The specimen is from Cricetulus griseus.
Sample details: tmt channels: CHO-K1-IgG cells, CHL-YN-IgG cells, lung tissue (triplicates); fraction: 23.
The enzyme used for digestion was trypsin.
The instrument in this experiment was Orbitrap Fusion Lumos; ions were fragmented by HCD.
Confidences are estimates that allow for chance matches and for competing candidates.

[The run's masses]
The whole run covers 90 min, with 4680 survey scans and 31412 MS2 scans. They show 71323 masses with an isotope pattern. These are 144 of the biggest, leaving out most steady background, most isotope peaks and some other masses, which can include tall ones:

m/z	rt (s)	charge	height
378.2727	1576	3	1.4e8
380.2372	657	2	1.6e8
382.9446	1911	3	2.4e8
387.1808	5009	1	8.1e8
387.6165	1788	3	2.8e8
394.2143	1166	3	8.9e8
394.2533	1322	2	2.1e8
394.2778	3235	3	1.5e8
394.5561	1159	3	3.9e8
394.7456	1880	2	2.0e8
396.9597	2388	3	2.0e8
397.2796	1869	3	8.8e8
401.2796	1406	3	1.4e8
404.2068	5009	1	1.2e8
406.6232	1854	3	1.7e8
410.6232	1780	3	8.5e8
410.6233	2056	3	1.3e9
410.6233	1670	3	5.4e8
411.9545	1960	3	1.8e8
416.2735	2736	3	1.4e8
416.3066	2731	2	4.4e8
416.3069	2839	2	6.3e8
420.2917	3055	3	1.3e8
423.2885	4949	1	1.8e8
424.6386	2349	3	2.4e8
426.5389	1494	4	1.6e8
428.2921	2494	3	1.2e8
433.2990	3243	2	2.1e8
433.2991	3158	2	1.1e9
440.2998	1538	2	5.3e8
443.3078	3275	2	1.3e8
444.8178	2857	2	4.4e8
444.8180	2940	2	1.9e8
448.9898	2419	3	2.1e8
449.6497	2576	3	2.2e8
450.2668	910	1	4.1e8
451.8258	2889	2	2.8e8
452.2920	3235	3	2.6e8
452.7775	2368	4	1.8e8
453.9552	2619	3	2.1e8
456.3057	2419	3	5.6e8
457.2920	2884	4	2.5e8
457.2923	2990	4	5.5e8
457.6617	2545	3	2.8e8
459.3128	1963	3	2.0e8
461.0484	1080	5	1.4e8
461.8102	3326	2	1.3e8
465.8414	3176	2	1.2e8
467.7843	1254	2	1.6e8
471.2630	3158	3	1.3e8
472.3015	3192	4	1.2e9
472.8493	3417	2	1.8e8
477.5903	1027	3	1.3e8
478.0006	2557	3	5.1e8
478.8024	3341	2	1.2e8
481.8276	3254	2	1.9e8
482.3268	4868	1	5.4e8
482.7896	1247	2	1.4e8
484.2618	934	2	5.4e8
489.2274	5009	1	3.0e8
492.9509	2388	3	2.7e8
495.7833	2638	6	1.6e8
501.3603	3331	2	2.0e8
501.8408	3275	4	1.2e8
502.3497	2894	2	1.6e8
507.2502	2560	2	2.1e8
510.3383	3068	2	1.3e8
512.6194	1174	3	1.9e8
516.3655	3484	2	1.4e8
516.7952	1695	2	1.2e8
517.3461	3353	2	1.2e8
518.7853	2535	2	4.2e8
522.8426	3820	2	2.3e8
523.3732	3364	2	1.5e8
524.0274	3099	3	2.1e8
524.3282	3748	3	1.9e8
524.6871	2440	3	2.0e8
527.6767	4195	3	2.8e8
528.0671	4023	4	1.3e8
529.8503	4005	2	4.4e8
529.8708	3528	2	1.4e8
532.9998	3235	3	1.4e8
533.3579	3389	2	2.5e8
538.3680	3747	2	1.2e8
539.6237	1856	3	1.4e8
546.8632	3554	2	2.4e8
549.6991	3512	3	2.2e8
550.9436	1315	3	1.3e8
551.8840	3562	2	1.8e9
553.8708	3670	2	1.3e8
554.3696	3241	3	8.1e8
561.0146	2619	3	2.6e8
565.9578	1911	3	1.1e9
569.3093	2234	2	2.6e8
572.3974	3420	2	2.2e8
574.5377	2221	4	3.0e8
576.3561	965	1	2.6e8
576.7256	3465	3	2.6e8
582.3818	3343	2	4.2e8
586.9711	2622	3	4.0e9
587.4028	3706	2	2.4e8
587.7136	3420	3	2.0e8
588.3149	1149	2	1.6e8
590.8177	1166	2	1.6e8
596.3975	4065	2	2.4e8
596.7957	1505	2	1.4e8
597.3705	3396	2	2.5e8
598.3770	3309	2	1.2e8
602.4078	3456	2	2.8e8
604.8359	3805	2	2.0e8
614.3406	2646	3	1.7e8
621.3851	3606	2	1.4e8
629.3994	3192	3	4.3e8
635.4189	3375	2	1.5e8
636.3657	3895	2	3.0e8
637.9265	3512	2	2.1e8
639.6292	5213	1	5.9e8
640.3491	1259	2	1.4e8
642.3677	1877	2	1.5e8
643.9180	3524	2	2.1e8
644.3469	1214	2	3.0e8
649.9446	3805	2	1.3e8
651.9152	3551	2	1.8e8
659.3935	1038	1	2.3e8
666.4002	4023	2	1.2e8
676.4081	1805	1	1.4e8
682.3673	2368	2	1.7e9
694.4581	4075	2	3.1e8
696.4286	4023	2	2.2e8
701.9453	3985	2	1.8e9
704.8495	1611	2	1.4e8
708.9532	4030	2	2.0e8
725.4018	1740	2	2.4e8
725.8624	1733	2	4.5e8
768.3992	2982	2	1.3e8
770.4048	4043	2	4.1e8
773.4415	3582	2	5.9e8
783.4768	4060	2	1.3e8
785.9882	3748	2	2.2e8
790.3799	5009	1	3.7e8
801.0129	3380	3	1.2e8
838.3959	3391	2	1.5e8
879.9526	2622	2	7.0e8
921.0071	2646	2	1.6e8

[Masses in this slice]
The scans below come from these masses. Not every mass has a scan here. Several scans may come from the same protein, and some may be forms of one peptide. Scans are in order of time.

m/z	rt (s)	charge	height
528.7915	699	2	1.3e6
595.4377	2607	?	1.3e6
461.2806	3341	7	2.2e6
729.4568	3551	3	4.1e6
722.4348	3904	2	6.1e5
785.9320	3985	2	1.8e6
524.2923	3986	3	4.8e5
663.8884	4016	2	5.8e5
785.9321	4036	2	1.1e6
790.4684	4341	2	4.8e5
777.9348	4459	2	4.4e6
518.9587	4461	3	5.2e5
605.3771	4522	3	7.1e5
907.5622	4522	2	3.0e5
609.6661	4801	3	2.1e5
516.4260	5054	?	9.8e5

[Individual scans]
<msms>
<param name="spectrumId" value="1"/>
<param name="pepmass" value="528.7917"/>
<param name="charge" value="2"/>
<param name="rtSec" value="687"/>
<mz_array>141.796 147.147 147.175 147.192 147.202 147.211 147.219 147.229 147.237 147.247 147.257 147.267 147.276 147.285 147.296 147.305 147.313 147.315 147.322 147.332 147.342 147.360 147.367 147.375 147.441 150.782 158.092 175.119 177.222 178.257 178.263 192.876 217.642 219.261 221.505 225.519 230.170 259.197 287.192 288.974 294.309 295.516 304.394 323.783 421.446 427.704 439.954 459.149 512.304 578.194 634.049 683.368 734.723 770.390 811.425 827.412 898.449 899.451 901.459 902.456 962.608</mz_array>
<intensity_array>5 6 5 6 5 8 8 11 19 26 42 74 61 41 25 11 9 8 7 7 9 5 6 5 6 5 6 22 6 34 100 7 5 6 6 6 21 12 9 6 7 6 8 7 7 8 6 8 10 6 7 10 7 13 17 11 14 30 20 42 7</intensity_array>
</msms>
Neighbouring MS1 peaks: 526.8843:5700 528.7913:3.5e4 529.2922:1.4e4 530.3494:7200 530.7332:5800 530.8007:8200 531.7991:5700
Assigned peaks: 158.092: y(1)-NH3; 175.119: y(1); 230.170: intact tag; 259.197: a(1); 287.192: b(1); 512.304: b(3); 683.368: b(5); 770.390: y(7); 811.425: b(6)
Peptide: [TMT6plex]-GPQGNQAR - more likely than not

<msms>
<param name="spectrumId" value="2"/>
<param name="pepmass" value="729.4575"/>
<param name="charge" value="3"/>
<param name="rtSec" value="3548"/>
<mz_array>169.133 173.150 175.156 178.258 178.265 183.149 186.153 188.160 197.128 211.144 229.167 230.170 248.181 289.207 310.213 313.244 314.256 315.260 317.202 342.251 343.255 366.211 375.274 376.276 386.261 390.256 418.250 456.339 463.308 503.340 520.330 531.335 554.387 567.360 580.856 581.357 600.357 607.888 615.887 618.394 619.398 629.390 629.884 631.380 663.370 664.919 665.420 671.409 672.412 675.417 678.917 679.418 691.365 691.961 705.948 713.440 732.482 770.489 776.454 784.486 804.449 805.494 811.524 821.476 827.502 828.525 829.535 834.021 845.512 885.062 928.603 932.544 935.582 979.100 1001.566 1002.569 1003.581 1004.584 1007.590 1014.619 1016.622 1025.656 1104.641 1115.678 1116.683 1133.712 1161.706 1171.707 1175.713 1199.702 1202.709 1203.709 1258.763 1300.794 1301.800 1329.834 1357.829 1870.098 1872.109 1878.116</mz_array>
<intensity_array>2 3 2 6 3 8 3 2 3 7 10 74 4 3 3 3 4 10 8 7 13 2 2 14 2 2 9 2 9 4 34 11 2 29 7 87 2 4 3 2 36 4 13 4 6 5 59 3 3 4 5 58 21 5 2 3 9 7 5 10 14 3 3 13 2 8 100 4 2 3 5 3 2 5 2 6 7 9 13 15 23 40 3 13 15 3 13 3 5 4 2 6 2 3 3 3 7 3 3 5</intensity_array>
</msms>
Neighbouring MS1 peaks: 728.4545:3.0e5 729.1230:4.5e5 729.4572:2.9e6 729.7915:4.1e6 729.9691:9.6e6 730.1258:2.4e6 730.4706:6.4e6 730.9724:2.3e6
Assigned peaks: 169.133: int PV-CO; 183.149: int PI-CO; 197.128: int PV; 211.144: int PI; 230.170: intact tag; 289.207: a(1); 310.213: int VPI; 317.202: b(1); 376.276: y(1); 390.256: a(2); 418.250: b(2); 463.308: y(2); 503.340: a(3); 520.330: y(3); 531.335: b(3); 554.387: int K[TMT6plex]PV; 581.357: b(6)++; 619.398: y(4); 629.884: b(7)++; 631.380: int C[Carbamidomethyl]LK[TMT6plex]; 663.370: a(4); 679.418: b(8)++; 691.365: b(4); 691.961: y(9)++; 732.482: y(5); 776.454: a(5); 784.486: b(10)++; 804.449: b(5); 811.524: y(6)-H2O; 828.525: y(11)++; 829.535: y(6); 834.021: b(11)++; 885.062: y(12)++; 928.603: y(7); 935.582: y(13)++; 1025.656: y(8); 1133.712: a(6); 1161.706: b(6); 1258.763: b(7); 1329.834: a(8); 1357.829: b(8)
Peptide: [TMT6plex]-STLC[Carbamidomethyl]LK[TMT6plex]PVPIVGSK[TMT6plex] - almost certain

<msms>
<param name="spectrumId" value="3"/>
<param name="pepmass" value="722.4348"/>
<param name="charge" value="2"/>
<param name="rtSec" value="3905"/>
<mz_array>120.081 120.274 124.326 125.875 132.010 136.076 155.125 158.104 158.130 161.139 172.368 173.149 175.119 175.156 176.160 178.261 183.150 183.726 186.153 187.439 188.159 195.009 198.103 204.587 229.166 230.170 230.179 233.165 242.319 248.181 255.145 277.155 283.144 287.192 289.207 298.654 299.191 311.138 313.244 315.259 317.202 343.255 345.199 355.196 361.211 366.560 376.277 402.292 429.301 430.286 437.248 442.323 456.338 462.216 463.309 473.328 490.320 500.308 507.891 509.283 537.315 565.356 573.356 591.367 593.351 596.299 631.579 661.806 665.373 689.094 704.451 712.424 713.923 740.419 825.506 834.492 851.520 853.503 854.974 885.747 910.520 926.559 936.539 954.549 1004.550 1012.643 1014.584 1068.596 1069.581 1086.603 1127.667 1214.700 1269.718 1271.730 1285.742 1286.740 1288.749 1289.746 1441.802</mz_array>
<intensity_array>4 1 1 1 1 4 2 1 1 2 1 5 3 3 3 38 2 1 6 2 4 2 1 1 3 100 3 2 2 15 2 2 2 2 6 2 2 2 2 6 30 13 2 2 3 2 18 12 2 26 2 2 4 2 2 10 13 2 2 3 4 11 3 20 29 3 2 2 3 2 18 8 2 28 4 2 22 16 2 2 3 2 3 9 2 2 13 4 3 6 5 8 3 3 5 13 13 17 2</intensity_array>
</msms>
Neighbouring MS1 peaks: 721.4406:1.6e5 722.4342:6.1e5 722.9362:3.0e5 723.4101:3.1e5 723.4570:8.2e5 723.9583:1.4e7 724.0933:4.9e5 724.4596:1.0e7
Assigned peaks: 120.081: imm. F; 136.076: imm. Y; 230.170: intact tag; 277.155: int LY; 283.144: int YF-CO; 289.207: a(1); 311.138: int YF; 317.202: b(1); 376.277: y(1); 402.292: a(2); 430.286: b(2); 490.320: y(2); 565.356: a(3); 573.356: y(3)-H2O; 591.367: y(3); 593.351: b(3); 704.451: y(4); 712.424: a(4); 713.923: parent-NH3++; 740.419: b(4); 825.506: a(5); 834.492: y(5)-NH3; 851.520: y(5); 853.503: b(5); 926.559: a(6); 936.539: b(6)-H2O; 954.549: b(6); 1014.584: y(6); 1068.596: b(7); 1127.667: y(7)
Peptide: [TMT6plex]-SLYFLTNK[TMT6plex] - almost certain

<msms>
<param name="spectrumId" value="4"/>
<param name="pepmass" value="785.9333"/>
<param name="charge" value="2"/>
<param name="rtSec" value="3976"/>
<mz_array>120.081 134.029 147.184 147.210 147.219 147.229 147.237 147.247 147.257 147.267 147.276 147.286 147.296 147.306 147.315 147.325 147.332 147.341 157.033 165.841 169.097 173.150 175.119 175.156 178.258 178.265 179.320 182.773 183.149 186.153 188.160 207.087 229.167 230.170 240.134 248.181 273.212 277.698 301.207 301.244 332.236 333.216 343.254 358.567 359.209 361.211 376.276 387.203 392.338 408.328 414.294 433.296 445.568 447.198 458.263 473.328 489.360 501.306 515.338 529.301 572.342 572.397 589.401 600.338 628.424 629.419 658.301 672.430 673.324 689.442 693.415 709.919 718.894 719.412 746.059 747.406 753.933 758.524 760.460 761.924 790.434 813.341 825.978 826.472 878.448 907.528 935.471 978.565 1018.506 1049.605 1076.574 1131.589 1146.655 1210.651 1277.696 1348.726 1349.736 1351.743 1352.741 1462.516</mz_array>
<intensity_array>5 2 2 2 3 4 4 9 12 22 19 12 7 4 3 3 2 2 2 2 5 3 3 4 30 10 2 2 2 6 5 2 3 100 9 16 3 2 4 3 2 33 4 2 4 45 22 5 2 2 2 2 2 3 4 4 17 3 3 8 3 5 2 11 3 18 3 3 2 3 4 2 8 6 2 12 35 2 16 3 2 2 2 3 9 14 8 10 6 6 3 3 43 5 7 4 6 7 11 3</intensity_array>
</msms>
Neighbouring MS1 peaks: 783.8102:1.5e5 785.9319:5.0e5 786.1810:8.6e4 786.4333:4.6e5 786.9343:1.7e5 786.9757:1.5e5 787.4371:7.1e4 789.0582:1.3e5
Assigned peaks: 120.081: imm. F; 230.170: intact tag; 240.134: int PAA; 333.216: a(1); 361.211: b(1); 376.276: y(1); 387.203: int PAAF; 458.263: b(2); 489.360: y(2); 501.306: a(3); 529.301: b(3); 572.342: a(4); 572.397: y(3)-CH4SO; 600.338: b(4); 629.419: y(4)-CH4SO; 693.415: y(4); 719.412: a(5); 747.406: b(5); 753.933: parent-CH4SO++; 760.460: y(5)-CH4SO; 878.448: b(6); 907.528: y(6)-CH4SO; 935.471: b(7); 978.565: y(7)-CH4SO; 1018.506: b(8)-CH4SO; 1049.605: y(8)-CH4SO; 1131.589: b(9)-CH4SO; 1146.655: y(9)-CH4SO; 1210.651: y(9)
Peptide: [TMT6plex]-MPAAFMGM[Oxidation]LK[TMT6plex] - almost certain

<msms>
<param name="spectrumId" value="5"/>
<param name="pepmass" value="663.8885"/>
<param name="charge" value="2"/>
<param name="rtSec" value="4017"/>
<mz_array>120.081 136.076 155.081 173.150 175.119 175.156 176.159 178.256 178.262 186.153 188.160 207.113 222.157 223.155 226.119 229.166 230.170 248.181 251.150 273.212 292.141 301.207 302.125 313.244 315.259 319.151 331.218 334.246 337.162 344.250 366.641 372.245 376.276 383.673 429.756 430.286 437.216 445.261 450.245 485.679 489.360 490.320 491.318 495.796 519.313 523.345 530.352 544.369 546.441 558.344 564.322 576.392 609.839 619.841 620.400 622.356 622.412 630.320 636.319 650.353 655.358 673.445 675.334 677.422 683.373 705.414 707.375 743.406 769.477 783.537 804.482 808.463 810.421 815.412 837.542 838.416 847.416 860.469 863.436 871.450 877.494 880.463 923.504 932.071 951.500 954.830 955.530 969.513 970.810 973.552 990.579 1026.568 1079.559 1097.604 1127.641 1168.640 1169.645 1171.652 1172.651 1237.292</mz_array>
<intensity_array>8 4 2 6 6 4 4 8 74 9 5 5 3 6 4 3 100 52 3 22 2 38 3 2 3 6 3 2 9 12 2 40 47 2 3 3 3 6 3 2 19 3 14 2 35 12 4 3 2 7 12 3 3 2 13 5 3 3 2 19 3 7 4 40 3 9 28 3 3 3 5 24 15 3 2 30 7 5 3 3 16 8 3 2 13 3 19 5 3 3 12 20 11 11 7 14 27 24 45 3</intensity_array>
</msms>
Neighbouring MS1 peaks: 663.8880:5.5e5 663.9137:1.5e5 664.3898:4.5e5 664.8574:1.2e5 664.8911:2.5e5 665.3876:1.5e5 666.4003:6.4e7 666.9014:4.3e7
Assigned peaks: 120.081: imm. F; 230.170: intact tag; 273.212: a(1); 301.207: b(1); 344.250: a(2); 372.245: b(2); 376.276: y(1); 489.360: y(2); 491.318: a(3); 519.313: b(3); 620.400: y(3); 622.356: a(4); 650.353: b(4); 677.422: y(4); 707.375: b(5); 808.463: y(5); 810.421: a(6); 838.416: b(6); 923.504: a(7); 951.500: b(7); 955.530: y(6); 1026.568: y(7)
Peptide: [TMT6plex]-AAFMGMLK[TMT6plex] - almost certain

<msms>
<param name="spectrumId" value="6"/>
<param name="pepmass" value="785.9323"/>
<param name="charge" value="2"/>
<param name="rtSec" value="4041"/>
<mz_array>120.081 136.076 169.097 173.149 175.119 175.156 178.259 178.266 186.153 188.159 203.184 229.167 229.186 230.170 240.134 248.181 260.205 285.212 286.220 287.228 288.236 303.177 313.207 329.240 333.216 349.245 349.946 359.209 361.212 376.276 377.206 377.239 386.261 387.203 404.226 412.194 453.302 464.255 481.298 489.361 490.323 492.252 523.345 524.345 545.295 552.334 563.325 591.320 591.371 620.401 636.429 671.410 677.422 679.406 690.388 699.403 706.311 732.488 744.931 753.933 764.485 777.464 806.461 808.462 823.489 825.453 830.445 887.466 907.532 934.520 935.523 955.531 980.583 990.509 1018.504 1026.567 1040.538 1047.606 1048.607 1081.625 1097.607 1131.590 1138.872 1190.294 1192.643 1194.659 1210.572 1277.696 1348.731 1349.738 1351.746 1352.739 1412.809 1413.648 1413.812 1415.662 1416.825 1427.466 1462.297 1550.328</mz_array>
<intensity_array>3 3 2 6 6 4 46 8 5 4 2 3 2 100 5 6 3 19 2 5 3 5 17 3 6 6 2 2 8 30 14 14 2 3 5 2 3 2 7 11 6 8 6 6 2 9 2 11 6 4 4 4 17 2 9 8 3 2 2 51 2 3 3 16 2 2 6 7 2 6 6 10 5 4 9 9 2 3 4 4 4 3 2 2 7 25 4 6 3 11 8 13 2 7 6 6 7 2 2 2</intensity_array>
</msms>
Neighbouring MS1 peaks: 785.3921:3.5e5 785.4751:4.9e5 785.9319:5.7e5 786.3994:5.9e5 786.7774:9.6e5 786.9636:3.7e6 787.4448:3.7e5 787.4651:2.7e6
Against scan 5, the neutral mass is about 244.09 Da heavier. Recurring here: that scan's y(1), y(2), y(3), y(4), y(5), y(6) and y(7). Moved by the same mass: that scan's b(1) to 545.295 (b(3) here).
Assigned peaks: 120.081: imm. F; 230.170: intact tag; 376.276: y(1); 377.206: b(1); 481.298: b(3)-CH4SO; 489.361: y(2); 545.295: b(3); 552.334: b(4)-CH4SO; 620.401: y(3); 677.422: y(4); 699.403: b(5)-CH4SO; 753.933: parent-CH4SO++; 808.462: y(5); 830.445: b(6)-CH4SO; 887.466: b(7)-CH4SO; 955.531: y(6); 1018.504: b(8)-CH4SO; 1026.567: y(7); 1097.607: y(8); 1131.590: b(9)-CH4SO; 1194.659: y(9)
Peptide: [TMT6plex]-M[Oxidation]PAAFMGMLK[TMT6plex] - almost certain
Probably mixed in: [TMT6plex]-FLTSQQLFK[TMT6plex]/2 at m/z 785.47, with 490.323: b(2); 523.345: y(2); 591.371: b(3); 636.429: y(3); 764.485: y(4); 806.461: b(5); 934.520: b(6); 1047.606: b(7)

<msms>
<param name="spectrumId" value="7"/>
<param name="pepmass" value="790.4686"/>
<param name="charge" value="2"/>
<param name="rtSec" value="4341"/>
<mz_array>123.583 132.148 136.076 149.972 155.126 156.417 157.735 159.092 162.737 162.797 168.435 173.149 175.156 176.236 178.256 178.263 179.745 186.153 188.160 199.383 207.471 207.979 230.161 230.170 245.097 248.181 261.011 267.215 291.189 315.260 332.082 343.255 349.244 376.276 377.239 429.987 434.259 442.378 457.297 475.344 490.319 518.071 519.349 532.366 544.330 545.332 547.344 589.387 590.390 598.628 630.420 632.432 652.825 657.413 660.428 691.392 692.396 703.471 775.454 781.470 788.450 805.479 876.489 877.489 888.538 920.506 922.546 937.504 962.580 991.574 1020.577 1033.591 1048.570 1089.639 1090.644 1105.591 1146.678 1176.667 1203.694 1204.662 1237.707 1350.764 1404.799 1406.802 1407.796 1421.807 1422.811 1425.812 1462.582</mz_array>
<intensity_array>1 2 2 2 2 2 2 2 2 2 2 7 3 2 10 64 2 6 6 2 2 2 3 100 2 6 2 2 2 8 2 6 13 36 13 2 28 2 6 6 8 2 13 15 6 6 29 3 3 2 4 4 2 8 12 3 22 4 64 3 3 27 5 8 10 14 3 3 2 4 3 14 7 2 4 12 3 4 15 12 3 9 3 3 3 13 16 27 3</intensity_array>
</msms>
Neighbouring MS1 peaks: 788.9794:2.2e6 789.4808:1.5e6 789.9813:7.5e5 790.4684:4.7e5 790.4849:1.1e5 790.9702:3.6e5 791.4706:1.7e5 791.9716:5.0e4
Assigned peaks: 230.170: intact tag; 349.244: a(1); 376.276: y(1); 377.239: b(1); 434.259: b(2); 475.344: y(2); 519.349: a(3); 532.366: y(3); 547.344: b(3); 632.432: a(4); 660.428: b(4); 692.396: y(4); 775.454: b(5); 788.450: y(5)-NH3; 805.479: y(5); 888.538: b(6); 920.506: y(6); 1020.577: a(7); 1033.591: y(7); 1048.570: b(7); 1105.591: b(8); 1146.678: y(8); 1176.667: a(9); 1203.694: y(9); 1204.662: b(9)
Peptide: [TMT6plex]-FGLLDIC[Carbamidomethyl]GVK[TMT6plex] - almost certain

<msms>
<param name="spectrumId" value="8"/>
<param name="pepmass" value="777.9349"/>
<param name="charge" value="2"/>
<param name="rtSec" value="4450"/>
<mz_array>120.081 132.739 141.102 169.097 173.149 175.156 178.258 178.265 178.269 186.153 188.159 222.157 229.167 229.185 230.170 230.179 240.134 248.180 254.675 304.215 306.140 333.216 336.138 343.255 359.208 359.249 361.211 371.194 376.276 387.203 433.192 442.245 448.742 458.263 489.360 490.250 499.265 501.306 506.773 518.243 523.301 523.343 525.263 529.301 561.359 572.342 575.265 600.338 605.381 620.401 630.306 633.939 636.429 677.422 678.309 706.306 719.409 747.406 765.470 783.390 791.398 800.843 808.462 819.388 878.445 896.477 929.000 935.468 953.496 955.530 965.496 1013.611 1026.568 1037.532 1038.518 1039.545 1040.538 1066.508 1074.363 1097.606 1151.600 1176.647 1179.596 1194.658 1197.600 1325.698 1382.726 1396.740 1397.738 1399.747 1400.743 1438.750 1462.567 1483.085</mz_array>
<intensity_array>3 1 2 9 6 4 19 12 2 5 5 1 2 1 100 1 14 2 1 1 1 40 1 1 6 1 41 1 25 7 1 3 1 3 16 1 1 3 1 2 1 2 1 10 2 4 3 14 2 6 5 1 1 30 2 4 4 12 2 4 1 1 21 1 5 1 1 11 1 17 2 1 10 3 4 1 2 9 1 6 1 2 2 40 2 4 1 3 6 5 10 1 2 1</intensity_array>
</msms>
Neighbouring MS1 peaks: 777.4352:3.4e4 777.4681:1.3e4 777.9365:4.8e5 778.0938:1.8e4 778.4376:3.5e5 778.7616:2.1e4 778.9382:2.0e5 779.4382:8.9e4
Against scan 6, this peptide measures about 15.99 Da lighter. Recurring here: scan 6's y(2), y(3), y(4), y(5), y(6), y(7), y(8) and y(9). Shifted by that mass: that scan's b(1) to 361.211, b(3) to 529.301.
Assigned peaks: 120.081: imm. F; 141.102: int PA-CO; 169.097: int PA; 230.170: intact tag; 240.134: int PAA; 333.216: a(1); 336.138: int FMG; 359.249: y(1)-NH3; 361.211: b(1); 376.276: y(1); 387.203: int PAAF; 433.192: int MGML; 458.263: b(2); 489.360: y(2); 501.306: a(3); 518.243: int PAAFM; 529.301: b(3); 572.342: a(4); 575.265: int PAAFMG; 600.338: b(4); 620.401: y(3); 677.422: y(4); 719.409: a(5); 747.406: b(5); 808.462: y(5); 878.445: b(6); 935.468: b(7); 955.530: y(6); 1026.568: y(7); 1038.518: a(8); 1066.508: b(8); 1097.606: y(8); 1151.600: a(9); 1179.596: b(9); 1194.658: y(9)
Peptide: [TMT6plex]-MPAAFMGMLK[TMT6plex] - almost certain

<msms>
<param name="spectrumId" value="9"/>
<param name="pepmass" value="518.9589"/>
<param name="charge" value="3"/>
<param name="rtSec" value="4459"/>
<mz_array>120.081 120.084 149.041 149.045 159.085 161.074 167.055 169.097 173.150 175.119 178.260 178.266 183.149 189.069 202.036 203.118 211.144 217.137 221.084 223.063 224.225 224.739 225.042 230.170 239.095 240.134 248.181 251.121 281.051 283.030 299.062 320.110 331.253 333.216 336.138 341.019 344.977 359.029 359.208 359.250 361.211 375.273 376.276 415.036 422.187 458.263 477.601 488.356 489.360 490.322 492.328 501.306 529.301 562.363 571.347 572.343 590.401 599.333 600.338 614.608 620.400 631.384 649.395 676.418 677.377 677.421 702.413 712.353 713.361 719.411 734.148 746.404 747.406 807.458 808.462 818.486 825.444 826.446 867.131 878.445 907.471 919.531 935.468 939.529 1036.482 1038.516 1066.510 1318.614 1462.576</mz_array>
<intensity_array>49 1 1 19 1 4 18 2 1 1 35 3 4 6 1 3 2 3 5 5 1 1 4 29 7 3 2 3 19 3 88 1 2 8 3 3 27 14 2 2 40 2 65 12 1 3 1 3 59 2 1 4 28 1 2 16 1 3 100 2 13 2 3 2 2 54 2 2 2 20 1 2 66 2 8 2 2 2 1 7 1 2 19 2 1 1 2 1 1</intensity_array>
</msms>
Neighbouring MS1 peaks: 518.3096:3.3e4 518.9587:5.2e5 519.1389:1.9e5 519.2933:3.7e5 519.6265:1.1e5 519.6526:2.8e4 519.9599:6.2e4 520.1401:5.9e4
The same neutral mass as scan 8, in a different charge state and at about the same time. Shared peaks include scan 8's b(6), b(7), b(8), y(1), y(2), y(3), y(4) and y(5).
Assigned peaks: 120.081: imm. F; 161.074: int MG-CO; 169.097: int PA; 189.069: int MG; 230.170: intact tag; 240.134: int PAA; 320.110: int MGM; 333.216: a(1); 336.138: int FMG; 359.250: y(1)-NH3; 361.211: b(1); 376.276: y(1); 458.263: b(2); 489.360: y(2); 501.306: a(3); 529.301: b(3); 572.343: a(4); 600.338: b(4); 620.400: y(3); 677.421: y(4); 719.411: a(5); 747.406: b(5); 808.462: y(5); 878.445: b(6); 907.471: a(7); 935.468: b(7); 1038.516: a(8); 1066.510: b(8)
Peptide: [TMT6plex]-MPAAFMGMLK[TMT6plex] - almost certain

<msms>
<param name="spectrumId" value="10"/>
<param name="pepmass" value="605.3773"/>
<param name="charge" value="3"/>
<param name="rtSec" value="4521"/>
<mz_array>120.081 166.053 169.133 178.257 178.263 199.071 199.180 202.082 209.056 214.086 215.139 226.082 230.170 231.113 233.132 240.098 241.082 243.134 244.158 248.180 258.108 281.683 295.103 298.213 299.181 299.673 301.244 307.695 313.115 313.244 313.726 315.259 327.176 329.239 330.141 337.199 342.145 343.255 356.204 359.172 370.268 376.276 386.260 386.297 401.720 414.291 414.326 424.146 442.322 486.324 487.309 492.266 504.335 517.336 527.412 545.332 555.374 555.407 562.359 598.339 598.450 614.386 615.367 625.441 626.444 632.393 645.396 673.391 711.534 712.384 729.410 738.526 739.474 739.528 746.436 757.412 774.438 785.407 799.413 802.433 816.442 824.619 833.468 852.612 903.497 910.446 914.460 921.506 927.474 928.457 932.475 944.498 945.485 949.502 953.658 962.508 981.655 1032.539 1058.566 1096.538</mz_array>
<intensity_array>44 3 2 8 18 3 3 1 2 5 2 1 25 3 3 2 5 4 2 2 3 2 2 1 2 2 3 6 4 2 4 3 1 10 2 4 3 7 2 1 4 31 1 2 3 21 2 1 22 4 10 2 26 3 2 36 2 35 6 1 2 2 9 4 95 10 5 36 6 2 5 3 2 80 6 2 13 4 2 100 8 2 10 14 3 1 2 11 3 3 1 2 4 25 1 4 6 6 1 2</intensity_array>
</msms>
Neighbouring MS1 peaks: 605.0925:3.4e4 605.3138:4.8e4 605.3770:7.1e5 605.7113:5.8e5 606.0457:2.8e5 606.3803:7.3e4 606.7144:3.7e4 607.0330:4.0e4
Assigned peaks: 202.082: int SN; 215.139: int LE-CO; 230.170: intact tag; 243.134: int LE; 244.158: y(2)-NH3++; 298.213: int LIA; 301.244: a(1); 329.239: b(1); 330.141: int SNQ; 376.276: y(1); 414.326: a(2); 442.322: b(2); 486.324: y(2)-H2O; 487.309: y(2)-NH3; 504.335: y(2); 527.412: a(3); 555.407: b(3); 598.450: a(4); 614.386: y(3)-H2O; 615.367: y(3)-NH3; 626.444: b(4); 632.393: y(3); 711.534: a(5); 729.410: y(4)-NH3; 739.528: b(5); 746.436: y(4); 816.442: y(5)-NH3; 824.619: a(6); 833.468: y(5); 852.612: b(6); 944.498: y(6)-H2O; 945.485: y(6)-NH3; 953.658: a(7); 962.508: y(6); 981.655: b(7); 1058.566: y(7)-NH3
Peptide: [TMT6plex]-VLIALLESNQQK[TMT6plex] - almost certain

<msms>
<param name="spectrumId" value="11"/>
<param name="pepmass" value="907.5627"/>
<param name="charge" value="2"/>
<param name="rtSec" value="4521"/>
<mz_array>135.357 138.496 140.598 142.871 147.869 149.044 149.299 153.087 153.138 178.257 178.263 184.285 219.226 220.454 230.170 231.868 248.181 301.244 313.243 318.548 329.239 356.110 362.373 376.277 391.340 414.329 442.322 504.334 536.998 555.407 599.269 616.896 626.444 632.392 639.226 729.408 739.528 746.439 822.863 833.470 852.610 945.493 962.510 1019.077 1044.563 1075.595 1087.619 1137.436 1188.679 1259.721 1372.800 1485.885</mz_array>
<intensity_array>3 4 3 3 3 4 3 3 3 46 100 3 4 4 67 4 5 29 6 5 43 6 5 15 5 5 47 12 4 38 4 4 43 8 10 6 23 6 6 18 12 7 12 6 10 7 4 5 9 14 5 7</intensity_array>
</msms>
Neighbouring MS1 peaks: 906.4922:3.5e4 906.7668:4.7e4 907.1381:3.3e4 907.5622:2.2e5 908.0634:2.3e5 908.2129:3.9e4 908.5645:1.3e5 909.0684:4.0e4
Same neutral mass as scan 10, at another charge and at about the same time. The peaks in common include scan 10's b(5), b(6), y(1), y(2), y(3), y(4), y(5) and y(6).
Assigned peaks: 230.170: intact tag; 301.244: a(1); 329.239: b(1); 376.277: y(1); 414.329: a(2); 442.322: b(2); 504.334: y(2); 555.407: b(3); 626.444: b(4); 632.392: y(3); 729.408: y(4)-NH3; 739.528: b(5); 746.439: y(4); 833.470: y(5); 852.610: b(6); 962.510: y(6); 1075.595: y(7); 1188.679: y(8); 1259.721: y(9); 1372.800: y(10); 1485.885: y(11)
Peptide: [TMT6plex]-VLIALLESNQQK[TMT6plex] - almost certain

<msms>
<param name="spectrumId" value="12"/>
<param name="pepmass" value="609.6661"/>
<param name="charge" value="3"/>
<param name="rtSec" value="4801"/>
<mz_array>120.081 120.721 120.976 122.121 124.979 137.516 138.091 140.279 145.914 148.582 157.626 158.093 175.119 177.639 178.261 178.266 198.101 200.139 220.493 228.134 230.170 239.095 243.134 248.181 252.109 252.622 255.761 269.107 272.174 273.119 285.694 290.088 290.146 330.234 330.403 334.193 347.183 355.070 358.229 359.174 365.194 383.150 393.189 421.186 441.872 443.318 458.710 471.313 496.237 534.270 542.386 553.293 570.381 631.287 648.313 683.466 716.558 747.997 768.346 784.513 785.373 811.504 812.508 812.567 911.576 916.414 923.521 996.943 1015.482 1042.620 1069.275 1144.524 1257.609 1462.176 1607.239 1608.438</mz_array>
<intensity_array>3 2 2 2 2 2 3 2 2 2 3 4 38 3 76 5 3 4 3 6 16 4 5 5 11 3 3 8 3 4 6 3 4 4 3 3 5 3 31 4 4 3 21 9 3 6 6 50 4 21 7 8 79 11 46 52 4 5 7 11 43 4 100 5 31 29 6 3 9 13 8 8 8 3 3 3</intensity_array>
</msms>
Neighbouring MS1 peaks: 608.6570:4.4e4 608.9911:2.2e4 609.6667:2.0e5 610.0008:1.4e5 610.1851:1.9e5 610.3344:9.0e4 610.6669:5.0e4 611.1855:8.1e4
Assigned peaks: 158.093: y(1)-NH3; 175.119: y(1); 200.139: int NL-CO; 228.134: int NL; 230.170: intact tag; 243.134: int LE; 252.109: int HN; 269.107: int MH; 273.119: y(2)-NH3; 290.146: y(2); 330.234: a(1); 358.229: b(1); 359.174: int NLM; 365.194: int HNL; 383.150: int MHN; 393.189: y(6)++; 421.186: y(3); 443.318: a(2); 458.710: y(7)++; 471.313: b(2); 496.237: int MHNL; 534.270: y(4); 542.386: a(3); 570.381: b(3); 631.287: y(5)-NH3; 648.313: y(5); 683.466: b(4); 768.346: y(6)-NH3; 784.513: a(5); 785.373: y(6); 812.508: b(5); 911.576: b(6); 916.414: y(7); 1015.482: y(8); 1042.620: b(7); 1144.524: y(9); 1257.609: y(10)
Peptide: [TMT6plex]-QLVLEVMHNLMDR - almost certain

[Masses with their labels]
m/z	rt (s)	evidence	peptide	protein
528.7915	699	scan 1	[TMT6plex]-GPQGNQAR (uncertain)	Atg2b, if the peptide is right
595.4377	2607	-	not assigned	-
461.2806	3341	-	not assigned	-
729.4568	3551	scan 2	[TMT6plex]-STLC[Carbamidomethyl]LK[TMT6plex]PVPIVGSK[TMT6plex]	Sccpdh
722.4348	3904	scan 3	[TMT6plex]-SLYFLTNK[TMT6plex]	Protein EFR3 homolog A (A0A9J7K9S2)
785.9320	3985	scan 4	[TMT6plex]-MPAAFMGM[Oxidation]LK[TMT6plex]	Prostaglandin reductase 1 (A0A061ILI0)
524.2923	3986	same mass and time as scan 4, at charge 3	[TMT6plex]-MPAAFMGM[Oxidation]LK[TMT6plex]	Prostaglandin reductase 1 (A0A061ILI0)
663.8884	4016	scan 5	[TMT6plex]-AAFMGMLK[TMT6plex]	Prostaglandin reductase 1 (A0A061ILI0)
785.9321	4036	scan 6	[TMT6plex]-M[Oxidation]PAAFMGMLK[TMT6plex]	Prostaglandin reductase 1 (A0A061ILI0)
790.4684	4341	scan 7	[TMT6plex]-FGLLDIC[Carbamidomethyl]GVK[TMT6plex]	Prostaglandin reductase 1 (A0A061ILI0)
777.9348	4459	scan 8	[TMT6plex]-MPAAFMGMLK[TMT6plex]	Prostaglandin reductase 1 (A0A061ILI0)
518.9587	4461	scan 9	[TMT6plex]-MPAAFMGMLK[TMT6plex]	Prostaglandin reductase 1 (A0A061ILI0)
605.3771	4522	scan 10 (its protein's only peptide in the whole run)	[TMT6plex]-VLIALLESNQQK[TMT6plex]	Sars2 (rests on one peptide)
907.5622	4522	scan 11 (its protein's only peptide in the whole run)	[TMT6plex]-VLIALLESNQQK[TMT6plex]	Sars2 (rests on one peptide)
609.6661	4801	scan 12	[TMT6plex]-QLVLEVMHNLMDR	Protein EFR3 homolog A (A0A9J7K9S2)
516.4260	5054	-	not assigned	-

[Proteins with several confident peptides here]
- Scans 3 and 12: 2 peptides of Protein EFR3 homolog A (LOC103158858, A0A9J7K9S2). These scans cover residues 486-498 and 666-673 of its 830 residues.
- Scans 4, 5, 6, 7, 8 and 9: 3 peptides of Prostaglandin reductase 1 (H671_2g5770, A0A061ILI0). These scans cover residues 188-197 and 442-451 of its 462 residues.